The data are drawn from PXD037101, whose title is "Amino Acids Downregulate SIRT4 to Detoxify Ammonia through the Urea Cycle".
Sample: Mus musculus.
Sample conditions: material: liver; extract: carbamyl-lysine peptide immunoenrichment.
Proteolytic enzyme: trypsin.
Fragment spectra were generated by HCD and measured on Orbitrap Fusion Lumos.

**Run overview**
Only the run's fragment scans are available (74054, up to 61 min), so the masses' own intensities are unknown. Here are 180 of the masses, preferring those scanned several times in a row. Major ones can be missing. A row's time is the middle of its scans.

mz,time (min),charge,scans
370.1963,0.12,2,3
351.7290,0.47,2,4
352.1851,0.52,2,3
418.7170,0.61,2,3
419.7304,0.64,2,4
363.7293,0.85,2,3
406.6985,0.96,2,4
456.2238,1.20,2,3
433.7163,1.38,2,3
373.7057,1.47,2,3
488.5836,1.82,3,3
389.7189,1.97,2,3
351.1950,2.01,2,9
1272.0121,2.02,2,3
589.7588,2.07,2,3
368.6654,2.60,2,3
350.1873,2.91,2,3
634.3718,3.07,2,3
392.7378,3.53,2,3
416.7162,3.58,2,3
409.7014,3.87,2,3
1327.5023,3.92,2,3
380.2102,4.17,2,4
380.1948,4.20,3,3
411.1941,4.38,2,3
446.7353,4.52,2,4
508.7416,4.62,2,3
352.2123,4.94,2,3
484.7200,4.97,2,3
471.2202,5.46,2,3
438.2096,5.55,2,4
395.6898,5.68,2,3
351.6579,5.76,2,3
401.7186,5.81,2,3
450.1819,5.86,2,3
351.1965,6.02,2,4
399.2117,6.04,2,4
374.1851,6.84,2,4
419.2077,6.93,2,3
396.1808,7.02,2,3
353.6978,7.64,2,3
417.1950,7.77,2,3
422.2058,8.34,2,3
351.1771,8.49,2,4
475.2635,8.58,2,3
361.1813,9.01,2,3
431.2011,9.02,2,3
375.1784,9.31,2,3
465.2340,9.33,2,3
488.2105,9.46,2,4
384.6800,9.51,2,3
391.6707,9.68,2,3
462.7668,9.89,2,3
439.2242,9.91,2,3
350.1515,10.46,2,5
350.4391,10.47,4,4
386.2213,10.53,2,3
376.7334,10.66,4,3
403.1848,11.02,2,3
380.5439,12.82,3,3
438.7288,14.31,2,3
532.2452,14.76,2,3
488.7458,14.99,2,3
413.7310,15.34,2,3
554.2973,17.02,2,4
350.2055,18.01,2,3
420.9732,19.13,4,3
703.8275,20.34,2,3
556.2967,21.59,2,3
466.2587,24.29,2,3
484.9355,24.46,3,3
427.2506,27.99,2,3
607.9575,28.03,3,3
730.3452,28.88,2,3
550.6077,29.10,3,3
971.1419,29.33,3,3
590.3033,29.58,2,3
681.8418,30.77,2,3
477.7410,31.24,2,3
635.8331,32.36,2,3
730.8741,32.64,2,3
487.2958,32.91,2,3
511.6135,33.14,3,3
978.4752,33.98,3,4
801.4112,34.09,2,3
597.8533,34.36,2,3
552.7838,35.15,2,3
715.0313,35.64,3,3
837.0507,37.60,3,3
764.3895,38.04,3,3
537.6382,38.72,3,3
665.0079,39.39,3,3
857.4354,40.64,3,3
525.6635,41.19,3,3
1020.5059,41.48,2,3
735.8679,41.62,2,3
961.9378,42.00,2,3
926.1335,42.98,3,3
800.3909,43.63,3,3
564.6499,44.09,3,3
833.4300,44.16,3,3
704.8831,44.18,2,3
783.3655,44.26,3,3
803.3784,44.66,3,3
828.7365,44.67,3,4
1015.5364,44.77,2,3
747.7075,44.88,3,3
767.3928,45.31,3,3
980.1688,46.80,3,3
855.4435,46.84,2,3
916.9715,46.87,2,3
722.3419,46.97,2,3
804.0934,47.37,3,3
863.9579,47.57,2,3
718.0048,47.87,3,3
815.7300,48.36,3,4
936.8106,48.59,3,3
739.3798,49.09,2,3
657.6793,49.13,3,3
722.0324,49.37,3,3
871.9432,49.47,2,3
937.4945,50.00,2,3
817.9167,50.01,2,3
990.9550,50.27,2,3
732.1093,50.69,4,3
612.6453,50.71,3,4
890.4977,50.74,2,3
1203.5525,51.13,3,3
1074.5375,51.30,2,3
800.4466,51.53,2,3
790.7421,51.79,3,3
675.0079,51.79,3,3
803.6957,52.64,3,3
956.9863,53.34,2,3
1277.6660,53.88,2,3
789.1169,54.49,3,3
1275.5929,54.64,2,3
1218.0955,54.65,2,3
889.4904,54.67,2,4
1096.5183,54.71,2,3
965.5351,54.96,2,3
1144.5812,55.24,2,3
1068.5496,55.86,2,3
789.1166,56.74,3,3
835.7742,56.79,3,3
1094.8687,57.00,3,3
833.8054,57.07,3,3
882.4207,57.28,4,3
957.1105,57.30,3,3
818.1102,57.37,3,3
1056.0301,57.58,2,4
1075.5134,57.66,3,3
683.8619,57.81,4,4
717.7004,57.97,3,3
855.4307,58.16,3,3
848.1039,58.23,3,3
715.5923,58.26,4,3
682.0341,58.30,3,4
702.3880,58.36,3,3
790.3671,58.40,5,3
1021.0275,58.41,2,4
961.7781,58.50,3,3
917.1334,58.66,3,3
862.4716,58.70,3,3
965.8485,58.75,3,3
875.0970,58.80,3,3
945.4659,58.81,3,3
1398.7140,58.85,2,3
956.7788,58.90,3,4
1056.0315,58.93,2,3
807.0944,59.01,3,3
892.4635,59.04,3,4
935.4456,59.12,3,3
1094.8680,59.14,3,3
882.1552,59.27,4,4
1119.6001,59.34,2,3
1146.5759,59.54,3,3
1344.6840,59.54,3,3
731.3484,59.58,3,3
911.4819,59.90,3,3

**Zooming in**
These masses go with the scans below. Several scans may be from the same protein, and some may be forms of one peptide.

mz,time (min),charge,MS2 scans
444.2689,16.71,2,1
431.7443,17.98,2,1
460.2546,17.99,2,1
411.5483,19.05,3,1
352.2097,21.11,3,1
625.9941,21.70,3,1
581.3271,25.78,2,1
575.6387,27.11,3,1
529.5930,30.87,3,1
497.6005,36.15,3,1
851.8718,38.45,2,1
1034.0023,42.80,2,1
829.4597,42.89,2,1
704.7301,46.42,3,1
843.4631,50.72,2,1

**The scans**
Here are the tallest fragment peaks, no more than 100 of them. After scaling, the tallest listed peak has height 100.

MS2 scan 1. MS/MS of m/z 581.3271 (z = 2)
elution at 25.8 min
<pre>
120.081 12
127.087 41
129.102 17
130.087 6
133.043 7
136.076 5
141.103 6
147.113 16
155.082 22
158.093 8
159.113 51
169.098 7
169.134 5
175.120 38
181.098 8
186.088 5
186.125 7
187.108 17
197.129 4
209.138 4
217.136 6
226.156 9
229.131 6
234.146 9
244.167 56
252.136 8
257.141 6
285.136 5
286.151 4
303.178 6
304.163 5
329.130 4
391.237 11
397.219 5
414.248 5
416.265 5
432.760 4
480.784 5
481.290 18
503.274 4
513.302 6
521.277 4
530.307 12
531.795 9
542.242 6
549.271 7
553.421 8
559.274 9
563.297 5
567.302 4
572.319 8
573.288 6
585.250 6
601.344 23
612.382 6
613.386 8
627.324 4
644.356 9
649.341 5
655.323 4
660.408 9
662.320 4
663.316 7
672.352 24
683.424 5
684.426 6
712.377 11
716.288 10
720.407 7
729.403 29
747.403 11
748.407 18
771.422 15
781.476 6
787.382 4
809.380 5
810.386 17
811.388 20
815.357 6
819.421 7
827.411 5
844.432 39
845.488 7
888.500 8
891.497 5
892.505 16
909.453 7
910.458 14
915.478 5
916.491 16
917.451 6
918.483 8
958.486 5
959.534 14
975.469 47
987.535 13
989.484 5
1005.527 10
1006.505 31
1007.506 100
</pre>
Annotated peaks:
  147.113 y(1)
  244.167 y(2)
  391.237 y(3)
  660.408 y(6)
  503.274 y(8)++
  531.795 y(9)++
  559.274 b(5)
  672.352 b(6)
  771.422 b(7)
  918.483 b(8)
  130.087 y(1)-NH3
  226.156 y(2)-H2O
  542.242 b(5)-NH3
  655.323 b(6)-NH3
  129.102 a(2)
  644.356 a(6)
  572.319 prec-H2O++
  120.081 Imm-F
  133.043 Imm-C(cam)
Top hit: VGC[+57.0215]K[+57.0215]GIVFPK - fairly confident

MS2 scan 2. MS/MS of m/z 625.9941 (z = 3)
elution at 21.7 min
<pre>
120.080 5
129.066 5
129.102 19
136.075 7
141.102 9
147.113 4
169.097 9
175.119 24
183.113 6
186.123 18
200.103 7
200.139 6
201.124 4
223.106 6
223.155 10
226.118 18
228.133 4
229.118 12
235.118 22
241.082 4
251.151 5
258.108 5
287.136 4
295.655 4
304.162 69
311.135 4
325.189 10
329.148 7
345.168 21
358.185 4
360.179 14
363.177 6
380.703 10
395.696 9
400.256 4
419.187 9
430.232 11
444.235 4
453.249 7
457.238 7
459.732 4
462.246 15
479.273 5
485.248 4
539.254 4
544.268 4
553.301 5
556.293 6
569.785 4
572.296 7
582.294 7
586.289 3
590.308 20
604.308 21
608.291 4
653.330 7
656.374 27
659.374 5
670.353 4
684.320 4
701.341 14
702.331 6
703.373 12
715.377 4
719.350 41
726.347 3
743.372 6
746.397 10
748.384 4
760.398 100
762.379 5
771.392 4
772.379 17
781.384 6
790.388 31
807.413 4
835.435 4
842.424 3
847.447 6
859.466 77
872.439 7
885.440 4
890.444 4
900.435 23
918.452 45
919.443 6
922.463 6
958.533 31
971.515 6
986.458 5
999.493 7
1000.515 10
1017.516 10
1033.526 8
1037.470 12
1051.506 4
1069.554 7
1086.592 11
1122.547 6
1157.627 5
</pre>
Annotated peaks:
  175.119 y(1)
  304.162 y(2)
  419.187 y(3)
  604.308 y(4)
  703.373 y(5)
  760.398 y(6)
  380.703 y(6)++
  859.466 y(7)
  430.232 y(7)++
  958.533 y(8)
  1086.592 y(9)
  1157.627 y(10)
  235.118 b(2)
  363.177 b(3)
  462.246 b(4)
  590.308 b(5)
  295.655 b(5)++
  719.350 b(6)
  360.179 b(6)++
  790.388 b(7)
  395.696 b(7)++
  918.452 b(8)
  459.732 b(8)++
  1017.516 b(9)
  287.136 y(2)-NH3
  586.289 y(4)-H2O
  743.372 y(6)-NH3
  842.424 y(7)-NH3
  1069.554 y(9)-NH3
  748.384 y(13)-H2O++
  345.168 b(3)-H2O
  444.235 b(4)-H2O
  572.296 b(5)-H2O
  701.341 b(6)-H2O
  702.331 b(6)-NH3
  772.379 b(7)-H2O
  900.435 b(8)-H2O
  999.493 b(9)-H2O
  890.444 a(8)
  200.103 internal AQ
  200.139 internal QV-CO
  226.118 internal PQ
  228.133 internal QV
  258.108 internal QE
  311.135 internal QEA-H2O
  325.189 internal PQV
  329.148 internal QEA
  453.249 internal PQVQ
  457.238 internal GVK[+57.0215]D
  653.330 internal PQVQEA
Top hit: HPQVQEAQVVGVK[+57.0215]DER - fairly confident

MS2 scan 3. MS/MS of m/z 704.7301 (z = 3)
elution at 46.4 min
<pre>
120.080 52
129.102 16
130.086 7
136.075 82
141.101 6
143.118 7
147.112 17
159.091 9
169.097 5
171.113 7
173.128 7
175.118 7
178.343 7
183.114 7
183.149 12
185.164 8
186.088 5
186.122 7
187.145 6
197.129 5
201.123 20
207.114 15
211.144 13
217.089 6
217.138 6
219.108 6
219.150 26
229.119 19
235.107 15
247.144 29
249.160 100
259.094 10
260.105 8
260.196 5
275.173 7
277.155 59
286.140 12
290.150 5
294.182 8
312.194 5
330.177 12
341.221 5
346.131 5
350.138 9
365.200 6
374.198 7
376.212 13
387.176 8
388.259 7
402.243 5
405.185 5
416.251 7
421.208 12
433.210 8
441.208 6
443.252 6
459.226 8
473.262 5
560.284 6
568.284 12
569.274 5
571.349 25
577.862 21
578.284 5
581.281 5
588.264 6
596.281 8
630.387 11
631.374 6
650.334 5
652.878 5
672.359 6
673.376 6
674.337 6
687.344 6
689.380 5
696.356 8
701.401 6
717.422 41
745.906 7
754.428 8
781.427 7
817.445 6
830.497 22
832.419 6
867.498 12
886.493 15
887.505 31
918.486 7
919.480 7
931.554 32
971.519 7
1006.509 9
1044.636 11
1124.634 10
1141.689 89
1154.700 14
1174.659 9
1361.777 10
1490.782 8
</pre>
Annotated peaks:
  147.112 y(1)
  275.173 y(2)
  388.259 y(3)
  630.387 y(5)
  717.422 y(6)
  830.497 y(7)
  931.554 y(8)
  1044.636 y(9)
  1141.689 y(10)
  571.349 y(10)++
  652.878 y(11)++
  1361.777 y(12)
  745.906 y(13)++
  277.155 b(2)
  129.102 y(1)-H2O
  130.086 y(1)-NH3
  249.160 a(2)
  173.128 internal IS-CO
  183.114 internal IS-H2O
  183.149 internal PL-CO
  201.123 internal IS
  211.144 internal PL
  219.150 internal VF-CO
  229.119 internal VE
  247.144 internal VF
  286.140 internal VEG
  330.177 internal SGK[+57.0215]
  120.080 Imm-F
  136.075 Imm-Y
Top hit: YIVFVEGYPLTISGK[+57.0215]IQK - leaning

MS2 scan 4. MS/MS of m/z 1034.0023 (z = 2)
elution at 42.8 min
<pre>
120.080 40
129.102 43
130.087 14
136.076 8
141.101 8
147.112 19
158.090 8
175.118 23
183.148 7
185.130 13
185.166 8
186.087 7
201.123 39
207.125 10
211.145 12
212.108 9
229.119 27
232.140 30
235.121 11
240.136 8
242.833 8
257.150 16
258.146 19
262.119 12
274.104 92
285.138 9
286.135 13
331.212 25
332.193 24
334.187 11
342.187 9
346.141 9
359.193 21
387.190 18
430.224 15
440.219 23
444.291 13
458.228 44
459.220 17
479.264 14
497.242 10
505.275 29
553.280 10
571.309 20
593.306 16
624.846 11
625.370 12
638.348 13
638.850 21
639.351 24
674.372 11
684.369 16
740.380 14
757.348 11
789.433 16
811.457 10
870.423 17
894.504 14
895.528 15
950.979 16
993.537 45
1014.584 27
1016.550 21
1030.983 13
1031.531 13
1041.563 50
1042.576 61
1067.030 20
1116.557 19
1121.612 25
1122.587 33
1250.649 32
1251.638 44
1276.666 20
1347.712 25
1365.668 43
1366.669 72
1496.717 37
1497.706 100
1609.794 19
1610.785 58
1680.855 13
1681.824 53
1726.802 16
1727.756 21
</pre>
Annotated peaks:
  175.118 y(1)
  232.140 y(2)
  331.212 y(3)
  444.291 y(4)
  789.433 y(6)
  993.537 y(8)
  1121.612 y(9)
  1250.649 y(10)
  1365.668 y(11)
  1496.717 y(12)
  1609.794 y(13)
  1680.855 y(14)
  274.104 b(3)
  387.190 b(4)
  458.228 b(5)
  571.309 b(6)
  158.090 y(1)-NH3
  440.219 b(5)-H2O
  359.193 a(4)
  120.080 Imm-F
Top hit: TGDIALMDEQGFC[+57.0215]K[+57.0215]IVGR - fairly confident

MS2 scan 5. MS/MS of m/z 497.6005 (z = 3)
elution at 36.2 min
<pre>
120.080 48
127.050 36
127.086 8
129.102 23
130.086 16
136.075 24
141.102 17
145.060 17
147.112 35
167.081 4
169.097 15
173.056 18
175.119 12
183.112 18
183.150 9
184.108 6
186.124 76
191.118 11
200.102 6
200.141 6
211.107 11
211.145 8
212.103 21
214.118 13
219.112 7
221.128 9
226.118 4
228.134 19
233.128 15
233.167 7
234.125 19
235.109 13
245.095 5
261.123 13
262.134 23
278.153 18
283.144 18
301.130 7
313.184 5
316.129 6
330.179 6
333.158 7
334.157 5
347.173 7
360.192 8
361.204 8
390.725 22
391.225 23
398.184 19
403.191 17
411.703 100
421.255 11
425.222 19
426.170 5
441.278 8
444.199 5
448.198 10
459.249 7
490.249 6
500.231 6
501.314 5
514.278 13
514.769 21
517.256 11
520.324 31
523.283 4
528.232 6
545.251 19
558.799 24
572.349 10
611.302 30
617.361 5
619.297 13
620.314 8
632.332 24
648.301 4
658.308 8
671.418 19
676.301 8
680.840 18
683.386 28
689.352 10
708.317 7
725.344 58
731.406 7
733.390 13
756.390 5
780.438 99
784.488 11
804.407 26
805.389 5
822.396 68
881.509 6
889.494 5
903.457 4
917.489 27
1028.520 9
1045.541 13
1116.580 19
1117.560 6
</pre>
Annotated peaks:
  147.112 y(1)
  361.204 y(3)
  490.249 y(4)
  619.297 y(5)
  804.407 y(6)
  917.489 y(7)
  459.249 y(7)++
  1045.541 y(8)
  523.283 y(8)++
  1116.580 y(9)
  558.799 y(9)++
  632.332 y(10)++
  689.352 y(11)++
  228.134 b(2)
  129.102 y(1)-H2O
  130.086 y(1)-NH3
  1028.520 y(8)-NH3
  514.278 y(8)-H2O++
  514.769 y(8)-NH3++
  680.840 y(11)-NH3++
  211.107 b(2)-NH3
  200.141 a(2)
  313.184 internal AQL
  347.173 internal FAQ
  120.080 Imm-F
Top hit: LNFAQLK[+57.0215]EEVDK - fairly confident

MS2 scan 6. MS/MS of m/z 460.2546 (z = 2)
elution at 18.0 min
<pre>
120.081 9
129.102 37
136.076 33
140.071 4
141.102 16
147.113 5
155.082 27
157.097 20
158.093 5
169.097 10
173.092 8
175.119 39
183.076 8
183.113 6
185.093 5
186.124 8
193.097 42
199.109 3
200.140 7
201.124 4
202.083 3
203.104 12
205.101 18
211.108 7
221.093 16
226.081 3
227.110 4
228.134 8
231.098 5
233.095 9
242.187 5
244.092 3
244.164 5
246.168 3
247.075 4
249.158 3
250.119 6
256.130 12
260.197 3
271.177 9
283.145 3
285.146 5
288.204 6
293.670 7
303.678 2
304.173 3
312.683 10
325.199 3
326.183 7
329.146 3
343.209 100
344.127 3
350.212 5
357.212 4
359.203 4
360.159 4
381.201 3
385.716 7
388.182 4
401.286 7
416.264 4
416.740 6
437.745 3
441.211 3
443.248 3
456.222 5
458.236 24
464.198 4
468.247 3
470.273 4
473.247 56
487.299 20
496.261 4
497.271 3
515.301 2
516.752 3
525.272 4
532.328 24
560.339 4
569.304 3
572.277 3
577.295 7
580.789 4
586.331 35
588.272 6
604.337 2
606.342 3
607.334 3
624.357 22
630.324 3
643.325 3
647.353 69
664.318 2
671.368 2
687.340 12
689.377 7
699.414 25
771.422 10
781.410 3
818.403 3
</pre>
Annotated peaks:
  175.119 y(1)
  343.209 y(3)
  458.236 y(4)
  586.331 y(5)
  293.670 y(5)++
  699.414 y(6)
  350.212 y(6)++
  221.093 b(2)
  577.295 b(5)
  158.093 y(1)-NH3
  325.199 y(3)-H2O
  326.183 y(3)-NH3
  441.211 y(4)-NH3
  569.304 y(5)-NH3
  193.097 a(2)
  357.212 internal LKD
  136.076 Imm-Y
Top hit: GYLKDPAR - leaning

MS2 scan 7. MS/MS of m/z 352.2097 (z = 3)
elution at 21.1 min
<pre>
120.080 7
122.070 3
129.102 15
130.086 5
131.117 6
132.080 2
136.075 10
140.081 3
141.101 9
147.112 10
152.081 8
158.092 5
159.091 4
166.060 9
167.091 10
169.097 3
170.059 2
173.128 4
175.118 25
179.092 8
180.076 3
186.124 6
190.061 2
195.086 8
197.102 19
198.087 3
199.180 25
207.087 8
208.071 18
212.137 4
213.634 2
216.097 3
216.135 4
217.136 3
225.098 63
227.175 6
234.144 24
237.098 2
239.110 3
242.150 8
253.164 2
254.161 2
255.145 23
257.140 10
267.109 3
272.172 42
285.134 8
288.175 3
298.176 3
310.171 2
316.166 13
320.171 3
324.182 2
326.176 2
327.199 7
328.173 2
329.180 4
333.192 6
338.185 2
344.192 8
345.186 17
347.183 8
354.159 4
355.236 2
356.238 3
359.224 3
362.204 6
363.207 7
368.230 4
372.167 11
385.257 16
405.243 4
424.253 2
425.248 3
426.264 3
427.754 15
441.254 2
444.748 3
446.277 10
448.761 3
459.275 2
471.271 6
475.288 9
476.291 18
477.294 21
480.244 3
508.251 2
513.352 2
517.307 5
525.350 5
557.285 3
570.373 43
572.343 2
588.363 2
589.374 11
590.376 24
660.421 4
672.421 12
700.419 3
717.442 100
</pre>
Annotated peaks:
  175.118 y(1)
  272.172 y(2)
  385.257 y(3)
  570.373 y(4)
  717.442 y(5)
  359.224 y(5)++
  427.754 y(6)++
  471.271 y(7)++
  338.185 b(3)
  158.092 y(1)-NH3
  254.161 y(2)-H2O
  255.145 y(2)-NH3
  368.230 y(3)-NH3
  700.419 y(5)-NH3
  320.171 b(3)-H2O
  173.128 a(2)
  354.159 internal SHF-H2O
  372.167 internal SHF
  446.277 internal FK[+57.0215]I
  557.285 internal SHFK[+57.0215]
  120.080 Imm-F
Top hit: ISHFK[+57.0215]IPR - leaning

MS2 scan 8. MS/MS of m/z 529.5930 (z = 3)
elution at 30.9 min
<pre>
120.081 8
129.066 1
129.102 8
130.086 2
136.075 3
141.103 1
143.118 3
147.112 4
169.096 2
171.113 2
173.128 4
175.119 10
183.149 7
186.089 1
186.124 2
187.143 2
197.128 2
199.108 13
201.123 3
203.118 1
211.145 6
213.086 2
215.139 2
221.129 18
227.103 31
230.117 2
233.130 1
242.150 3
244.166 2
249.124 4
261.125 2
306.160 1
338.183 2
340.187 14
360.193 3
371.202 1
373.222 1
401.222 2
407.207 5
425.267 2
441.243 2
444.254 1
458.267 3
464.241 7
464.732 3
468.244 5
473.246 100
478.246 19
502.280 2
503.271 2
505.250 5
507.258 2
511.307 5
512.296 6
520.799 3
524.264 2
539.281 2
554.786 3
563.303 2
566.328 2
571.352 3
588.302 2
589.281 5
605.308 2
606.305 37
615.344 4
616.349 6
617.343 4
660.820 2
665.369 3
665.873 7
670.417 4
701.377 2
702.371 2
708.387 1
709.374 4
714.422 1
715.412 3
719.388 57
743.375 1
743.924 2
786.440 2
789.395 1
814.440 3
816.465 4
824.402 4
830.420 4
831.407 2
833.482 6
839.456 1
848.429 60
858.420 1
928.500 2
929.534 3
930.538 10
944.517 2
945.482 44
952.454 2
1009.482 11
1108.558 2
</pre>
Annotated peaks:
  175.119 y(1)
  338.183 y(2)
  524.264 y(3)
  709.374 y(4)
  824.402 y(5)
  952.454 y(6)
  1009.482 y(7)
  505.250 y(7)++
  1108.558 y(8)
  554.786 y(8)++
  605.308 y(9)++
  249.124 b(2)
  660.820 y(10)-H2O++
  221.129 a(2)
  120.081 Imm-F
  136.075 Imm-Y
Top hit: TFETVGQDK[+57.0215]WYR - tentative

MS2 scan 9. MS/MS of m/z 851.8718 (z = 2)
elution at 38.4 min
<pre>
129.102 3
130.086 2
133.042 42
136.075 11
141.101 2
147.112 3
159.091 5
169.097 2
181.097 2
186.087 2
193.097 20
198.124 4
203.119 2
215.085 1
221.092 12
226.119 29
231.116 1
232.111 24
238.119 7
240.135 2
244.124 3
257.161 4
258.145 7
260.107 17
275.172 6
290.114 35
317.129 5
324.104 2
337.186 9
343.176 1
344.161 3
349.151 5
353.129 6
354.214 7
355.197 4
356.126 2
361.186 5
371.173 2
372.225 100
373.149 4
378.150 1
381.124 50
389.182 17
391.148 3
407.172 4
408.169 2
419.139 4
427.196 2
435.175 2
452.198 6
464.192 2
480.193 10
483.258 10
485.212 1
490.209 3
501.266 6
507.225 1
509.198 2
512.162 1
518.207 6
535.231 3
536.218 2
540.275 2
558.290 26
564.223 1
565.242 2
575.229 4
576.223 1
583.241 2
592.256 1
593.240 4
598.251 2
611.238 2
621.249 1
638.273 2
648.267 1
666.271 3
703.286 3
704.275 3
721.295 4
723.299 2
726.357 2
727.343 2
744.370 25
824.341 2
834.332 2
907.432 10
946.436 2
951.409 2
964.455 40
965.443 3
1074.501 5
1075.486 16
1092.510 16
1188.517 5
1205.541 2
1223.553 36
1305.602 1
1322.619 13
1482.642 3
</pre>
Annotated peaks:
  147.112 y(1)
  275.172 y(2)
  372.225 y(3)
  501.266 y(4)
  558.290 y(5)
  744.370 y(6)
  907.432 y(7)
  964.455 y(8)
  1092.510 y(9)
  1223.553 y(10)
  1322.619 y(11)
  1482.642 y(12)
  221.092 b(2)
  381.124 b(3)
  480.193 b(4)
  611.238 b(5)
  129.102 y(1)-H2O
  130.086 y(1)-NH3
  257.161 y(2)-H2O
  258.145 y(2)-NH3
  354.214 y(3)-H2O
  355.197 y(3)-NH3
  483.258 y(4)-H2O
  540.275 y(5)-H2O
  726.357 y(6)-H2O
  727.343 y(6)-NH3
  946.436 y(8)-H2O
  1074.501 y(9)-H2O
  1075.486 y(9)-NH3
  1205.541 y(10)-H2O
  1305.602 y(11)-NH3
  193.097 a(2)
  353.129 a(3)
  452.198 a(4)
  583.241 a(5)
  186.087 internal QG
  198.124 internal PQ-CO
  226.119 internal PQ
  231.116 internal VM
  232.111 internal C[+57.0215]V-CO
  260.107 internal C[+57.0215]V
  317.129 internal MQG
  324.104 internal YC[+57.0215]
  349.151 internal QGY
  373.149 internal WGE
  391.148 internal C[+57.0215]VM
  407.172 internal GYW
  464.192 internal GYWG
  535.231 internal QGYW
  536.218 internal YWGE
  133.042 Imm-C(cam)
  136.075 Imm-Y
  159.091 Imm-W
Top hit: GYC[+57.0215]VMQGYWGEPQK - confident

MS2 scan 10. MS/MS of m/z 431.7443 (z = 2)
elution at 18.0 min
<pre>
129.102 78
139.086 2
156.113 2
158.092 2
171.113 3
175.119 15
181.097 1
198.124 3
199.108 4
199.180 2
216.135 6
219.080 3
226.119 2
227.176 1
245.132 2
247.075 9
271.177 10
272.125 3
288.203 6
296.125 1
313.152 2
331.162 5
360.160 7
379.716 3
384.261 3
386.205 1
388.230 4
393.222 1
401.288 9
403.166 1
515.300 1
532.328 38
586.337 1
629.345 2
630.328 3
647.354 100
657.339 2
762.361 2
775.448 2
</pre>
Annotated peaks:
  175.119 y(1)
  288.203 y(2)
  401.288 y(3)
  532.328 y(4)
  647.354 y(5)
  775.448 y(6)
  388.230 y(6)++
  216.135 b(2)
  331.162 b(3)
  158.092 y(1)-NH3
  271.177 y(2)-NH3
  384.261 y(3)-NH3
  515.300 y(4)-NH3
  629.345 y(5)-H2O
  630.328 y(5)-NH3
  379.716 y(6)-NH3++
  198.124 b(2)-H2O
  199.108 b(2)-NH3
  313.152 b(3)-H2O
  199.180 internal II-CO
  219.080 internal DM-CO
  227.176 internal II
  245.132 internal MI
  247.075 internal DM
  360.160 internal DMI
Top hit: SKDMIIR - confident

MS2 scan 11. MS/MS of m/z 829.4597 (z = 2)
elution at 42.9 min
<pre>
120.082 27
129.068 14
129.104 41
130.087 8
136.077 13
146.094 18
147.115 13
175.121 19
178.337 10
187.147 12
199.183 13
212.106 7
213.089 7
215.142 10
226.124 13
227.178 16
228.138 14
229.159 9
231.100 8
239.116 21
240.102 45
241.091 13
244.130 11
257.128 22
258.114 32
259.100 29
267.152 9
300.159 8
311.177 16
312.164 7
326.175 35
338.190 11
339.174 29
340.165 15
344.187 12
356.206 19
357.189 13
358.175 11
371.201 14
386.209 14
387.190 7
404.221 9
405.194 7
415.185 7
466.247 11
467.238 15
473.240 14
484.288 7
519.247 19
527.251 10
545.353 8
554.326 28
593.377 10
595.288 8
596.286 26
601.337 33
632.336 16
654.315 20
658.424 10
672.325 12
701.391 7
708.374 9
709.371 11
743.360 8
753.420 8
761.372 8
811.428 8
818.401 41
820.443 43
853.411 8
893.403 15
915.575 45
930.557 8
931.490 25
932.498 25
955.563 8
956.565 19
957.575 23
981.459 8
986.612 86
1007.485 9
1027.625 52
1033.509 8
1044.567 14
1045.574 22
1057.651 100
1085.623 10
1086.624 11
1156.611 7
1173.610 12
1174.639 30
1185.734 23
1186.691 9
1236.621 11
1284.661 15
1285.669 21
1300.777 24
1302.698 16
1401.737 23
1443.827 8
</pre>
Annotated peaks:
  175.121 y(1)
  545.353 y(5)
  915.575 y(9)
  986.612 y(10)
  1057.651 y(11)
  1185.734 y(12)
  593.377 y(12)++
  1300.777 y(13)
  259.100 b(2)
  672.325 b(6)
  743.360 b(7)
  654.315 b(6)-H2O
  231.100 a(2)
  386.209 internal DKAA
Top hit: EEVDKAASGLLSIGLR - fairly confident

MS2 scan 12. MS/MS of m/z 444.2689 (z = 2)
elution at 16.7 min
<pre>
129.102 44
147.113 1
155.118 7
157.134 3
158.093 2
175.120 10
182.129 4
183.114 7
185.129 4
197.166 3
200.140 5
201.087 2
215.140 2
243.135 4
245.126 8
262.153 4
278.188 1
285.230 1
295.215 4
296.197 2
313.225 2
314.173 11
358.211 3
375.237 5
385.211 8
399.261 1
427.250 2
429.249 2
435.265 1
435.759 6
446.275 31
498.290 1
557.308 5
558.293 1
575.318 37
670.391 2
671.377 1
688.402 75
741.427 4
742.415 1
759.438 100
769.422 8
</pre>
Annotated peaks:
  175.120 y(1)
  262.153 y(2)
  375.237 y(3)
  446.275 y(4)
  575.318 y(5)
  688.402 y(6)
  759.438 y(7)
  200.140 b(2)
  313.225 b(3)
  158.093 y(1)-NH3
  245.126 y(2)-NH3
  358.211 y(3)-NH3
  429.249 y(4)-NH3
  557.308 y(5)-H2O
  558.293 y(5)-NH3
  670.391 y(6)-H2O
  671.377 y(6)-NH3
  741.427 y(7)-H2O
  742.415 y(7)-NH3
  182.129 b(2)-H2O
  183.114 b(2)-NH3
  295.215 b(3)-H2O
  296.197 b(3)-NH3
  285.230 a(3)
  435.265 prec-H2O++
  435.759 prec-NH3++
  157.134 internal AL-CO
  185.129 internal AL
  201.087 internal EA
  215.140 internal LE-CO
  243.135 internal LE
  314.173 internal ALE
  385.211 internal ALEA
Top hit: KALEAISR - confident

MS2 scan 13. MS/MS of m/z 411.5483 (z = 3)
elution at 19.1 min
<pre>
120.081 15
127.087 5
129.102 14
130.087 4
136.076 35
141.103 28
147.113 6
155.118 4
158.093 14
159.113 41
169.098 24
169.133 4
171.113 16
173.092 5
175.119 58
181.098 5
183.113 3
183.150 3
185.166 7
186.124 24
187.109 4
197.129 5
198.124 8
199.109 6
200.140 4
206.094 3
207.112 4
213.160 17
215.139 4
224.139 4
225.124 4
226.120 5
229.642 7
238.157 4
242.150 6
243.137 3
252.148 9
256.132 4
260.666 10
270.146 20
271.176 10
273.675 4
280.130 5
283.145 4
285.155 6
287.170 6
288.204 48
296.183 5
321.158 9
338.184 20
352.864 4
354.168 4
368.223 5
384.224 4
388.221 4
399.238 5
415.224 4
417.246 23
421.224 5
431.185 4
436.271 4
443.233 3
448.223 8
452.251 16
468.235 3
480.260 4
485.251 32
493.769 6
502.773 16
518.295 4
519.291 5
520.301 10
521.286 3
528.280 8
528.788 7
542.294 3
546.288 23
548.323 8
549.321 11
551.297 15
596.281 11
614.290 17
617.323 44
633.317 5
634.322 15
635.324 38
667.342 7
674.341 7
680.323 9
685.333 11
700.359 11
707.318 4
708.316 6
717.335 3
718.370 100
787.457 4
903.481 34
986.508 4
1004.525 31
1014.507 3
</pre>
Annotated peaks:
  175.119 y(1)
  288.204 y(2)
  417.246 y(3)
  546.288 y(4)
  617.323 y(5)
  718.370 y(6)
  903.481 y(7)
  452.251 y(7)++
  1004.525 y(8)
  502.773 y(8)++
  551.297 y(9)++
  158.093 y(1)-NH3
  271.176 y(2)-NH3
  399.238 y(3)-H2O
  528.280 y(4)-H2O
  700.359 y(6)-H2O
  493.769 y(8)-H2O++
  542.294 y(9)-H2O++
  384.224 internal PTK[+57.0215]
  388.221 internal TK[+57.0215]T
Top hit: MPTK[+57.0215]TAEELR - fairly confident

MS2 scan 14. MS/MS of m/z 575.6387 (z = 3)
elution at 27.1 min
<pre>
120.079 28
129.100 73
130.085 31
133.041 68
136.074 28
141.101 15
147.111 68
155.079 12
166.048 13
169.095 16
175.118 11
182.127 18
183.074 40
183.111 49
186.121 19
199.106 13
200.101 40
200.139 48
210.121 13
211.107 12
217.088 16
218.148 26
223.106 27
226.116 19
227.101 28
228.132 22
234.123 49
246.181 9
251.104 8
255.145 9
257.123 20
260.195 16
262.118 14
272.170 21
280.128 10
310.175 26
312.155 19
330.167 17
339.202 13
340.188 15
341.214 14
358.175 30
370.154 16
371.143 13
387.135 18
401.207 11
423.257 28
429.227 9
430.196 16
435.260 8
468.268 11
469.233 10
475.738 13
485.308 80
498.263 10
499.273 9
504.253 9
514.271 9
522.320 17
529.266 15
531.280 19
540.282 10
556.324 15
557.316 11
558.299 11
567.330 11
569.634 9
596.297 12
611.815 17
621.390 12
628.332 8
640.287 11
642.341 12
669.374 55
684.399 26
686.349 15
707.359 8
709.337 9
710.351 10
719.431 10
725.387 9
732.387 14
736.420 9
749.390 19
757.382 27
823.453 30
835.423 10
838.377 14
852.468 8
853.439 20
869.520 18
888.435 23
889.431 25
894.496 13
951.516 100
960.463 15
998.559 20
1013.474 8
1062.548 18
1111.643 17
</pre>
Annotated peaks:
  147.111 y(1)
  260.195 y(2)
  485.308 y(5)
  684.399 y(7)
  869.520 y(8)
  435.260 y(8)++
  998.559 y(9)
  1111.643 y(10)
  556.324 y(10)++
  669.374 y(12)++
  749.390 y(13)++
  228.132 b(2)
  129.100 y(1)-H2O
  130.085 y(1)-NH3
  186.121 y(4)-NH3++
  210.121 b(2)-H2O
  211.107 b(2)-NH3
  370.154 b(3)-H2O
  371.143 b(3)-NH3
  709.337 b(6)-H2O
  838.377 b(7)-H2O
  200.139 a(2)
  569.634 prec-H2O+++
  226.116 internal PGA
  339.202 internal PGAL
  340.188 internal PEL
  387.135 internal C[+57.0215]PE
  133.041 Imm-C(cam)
Top hit: QVC[+57.0215]PELEK[+57.0215]AQPGALK - fairly confident

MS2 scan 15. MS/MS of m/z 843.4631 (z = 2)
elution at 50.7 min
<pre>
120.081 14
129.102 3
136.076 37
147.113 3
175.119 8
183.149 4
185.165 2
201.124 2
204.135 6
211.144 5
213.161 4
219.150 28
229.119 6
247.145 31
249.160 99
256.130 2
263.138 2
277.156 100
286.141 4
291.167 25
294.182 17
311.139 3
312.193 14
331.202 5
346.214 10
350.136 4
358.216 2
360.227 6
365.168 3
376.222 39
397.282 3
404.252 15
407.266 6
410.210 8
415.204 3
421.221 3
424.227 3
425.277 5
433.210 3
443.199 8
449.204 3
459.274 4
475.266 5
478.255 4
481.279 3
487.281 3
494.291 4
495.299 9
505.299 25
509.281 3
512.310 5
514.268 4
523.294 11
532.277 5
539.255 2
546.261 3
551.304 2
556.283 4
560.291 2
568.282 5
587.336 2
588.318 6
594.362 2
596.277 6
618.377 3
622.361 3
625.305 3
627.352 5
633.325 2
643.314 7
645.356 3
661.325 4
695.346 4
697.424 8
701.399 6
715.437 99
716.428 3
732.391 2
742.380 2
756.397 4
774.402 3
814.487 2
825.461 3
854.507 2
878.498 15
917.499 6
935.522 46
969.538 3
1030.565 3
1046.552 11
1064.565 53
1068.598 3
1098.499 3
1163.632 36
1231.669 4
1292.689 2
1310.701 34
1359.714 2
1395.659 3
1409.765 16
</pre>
Annotated peaks:
  147.113 y(1)
  204.135 y(2)
  291.167 y(3)
  404.252 y(4)
  505.299 y(5)
  618.377 y(6)
  715.437 y(7)
  878.498 y(8)
  935.522 y(9)
  1064.565 y(10)
  1163.632 y(11)
  1310.701 y(12)
  1409.765 y(13)
  277.156 b(2)
  376.222 b(3)
  523.294 b(4)
  622.361 b(5)
  129.102 y(1)-H2O
  697.424 y(7)-H2O
  1046.552 y(10)-H2O
  1292.689 y(12)-H2O
  249.160 a(2)
  495.299 a(4)
  594.362 a(5)
  183.149 internal PL-CO
  185.165 internal IV-CO
  201.124 internal IS
  211.144 internal PL
  213.161 internal IV
  219.150 internal VF-CO
  229.119 internal VE
  247.145 internal VF
  286.141 internal VEG
  294.182 internal PLT-H2O
  312.193 internal PLT
  346.214 internal VFV
  350.136 internal EGY
  360.227 internal IVF
  425.277 internal PLTI
  433.210 internal FVEG
  449.204 internal VEGY
  512.310 internal PLTIS
  120.081 Imm-F
  136.076 Imm-Y
Top hit: YIVFVEGYPLTISGK - confident

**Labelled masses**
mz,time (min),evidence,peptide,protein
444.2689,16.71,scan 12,KALEAISR,Acsf2
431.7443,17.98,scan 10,SKDMIIR,Acsf2
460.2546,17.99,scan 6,GYLKDPAR (uncertain),"Acsl1, if the peptide is right"
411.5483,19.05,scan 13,MPTK[+57.0215]TAEELR,Acsf2
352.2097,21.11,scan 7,ISHFK[+57.0215]IPR (uncertain),"Acsf2, if the peptide is right"
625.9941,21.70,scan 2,HPQVQEAQVVGVK[+57.0215]DER,Acsf2
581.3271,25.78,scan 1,VGC[+57.0215]K[+57.0215]GIVFPK,Acsf2
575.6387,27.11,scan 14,QVC[+57.0215]PELEK[+57.0215]AQPGALK,Acsf2
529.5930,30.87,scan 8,TFETVGQDK[+57.0215]WYR (only a guess),"Acsf2, if the peptide is right"
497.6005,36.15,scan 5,LNFAQLK[+57.0215]EEVDK,Acsf2
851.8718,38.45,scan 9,GYC[+57.0215]VMQGYWGEPQK,Acsf2
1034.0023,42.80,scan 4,TGDIALMDEQGFC[+57.0215]K[+57.0215]IVGR,Acsf2
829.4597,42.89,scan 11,EEVDKAASGLLSIGLR,Acsf2
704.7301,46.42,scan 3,YIVFVEGYPLTISGK[+57.0215]IQK (uncertain),"Acsf2, if the peptide is right"
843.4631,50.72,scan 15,YIVFVEGYPLTISGK,Acsf2

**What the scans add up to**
- Scans 1, 2, 4, 5, 9, 10, 11, 12, 13, 14 and 15: 11 peptides of Medium-chain acyl-CoA ligase ACSF2, mitochondrial (Acsf2, Q8VCW8). These scans cover residues 100-122, 170-179, 192-206, 293-302, 340-347, 465-478, 491-515, 532-547 and 585-599 of its 615 residues. Scans 3, 7 and 8 may belong here too.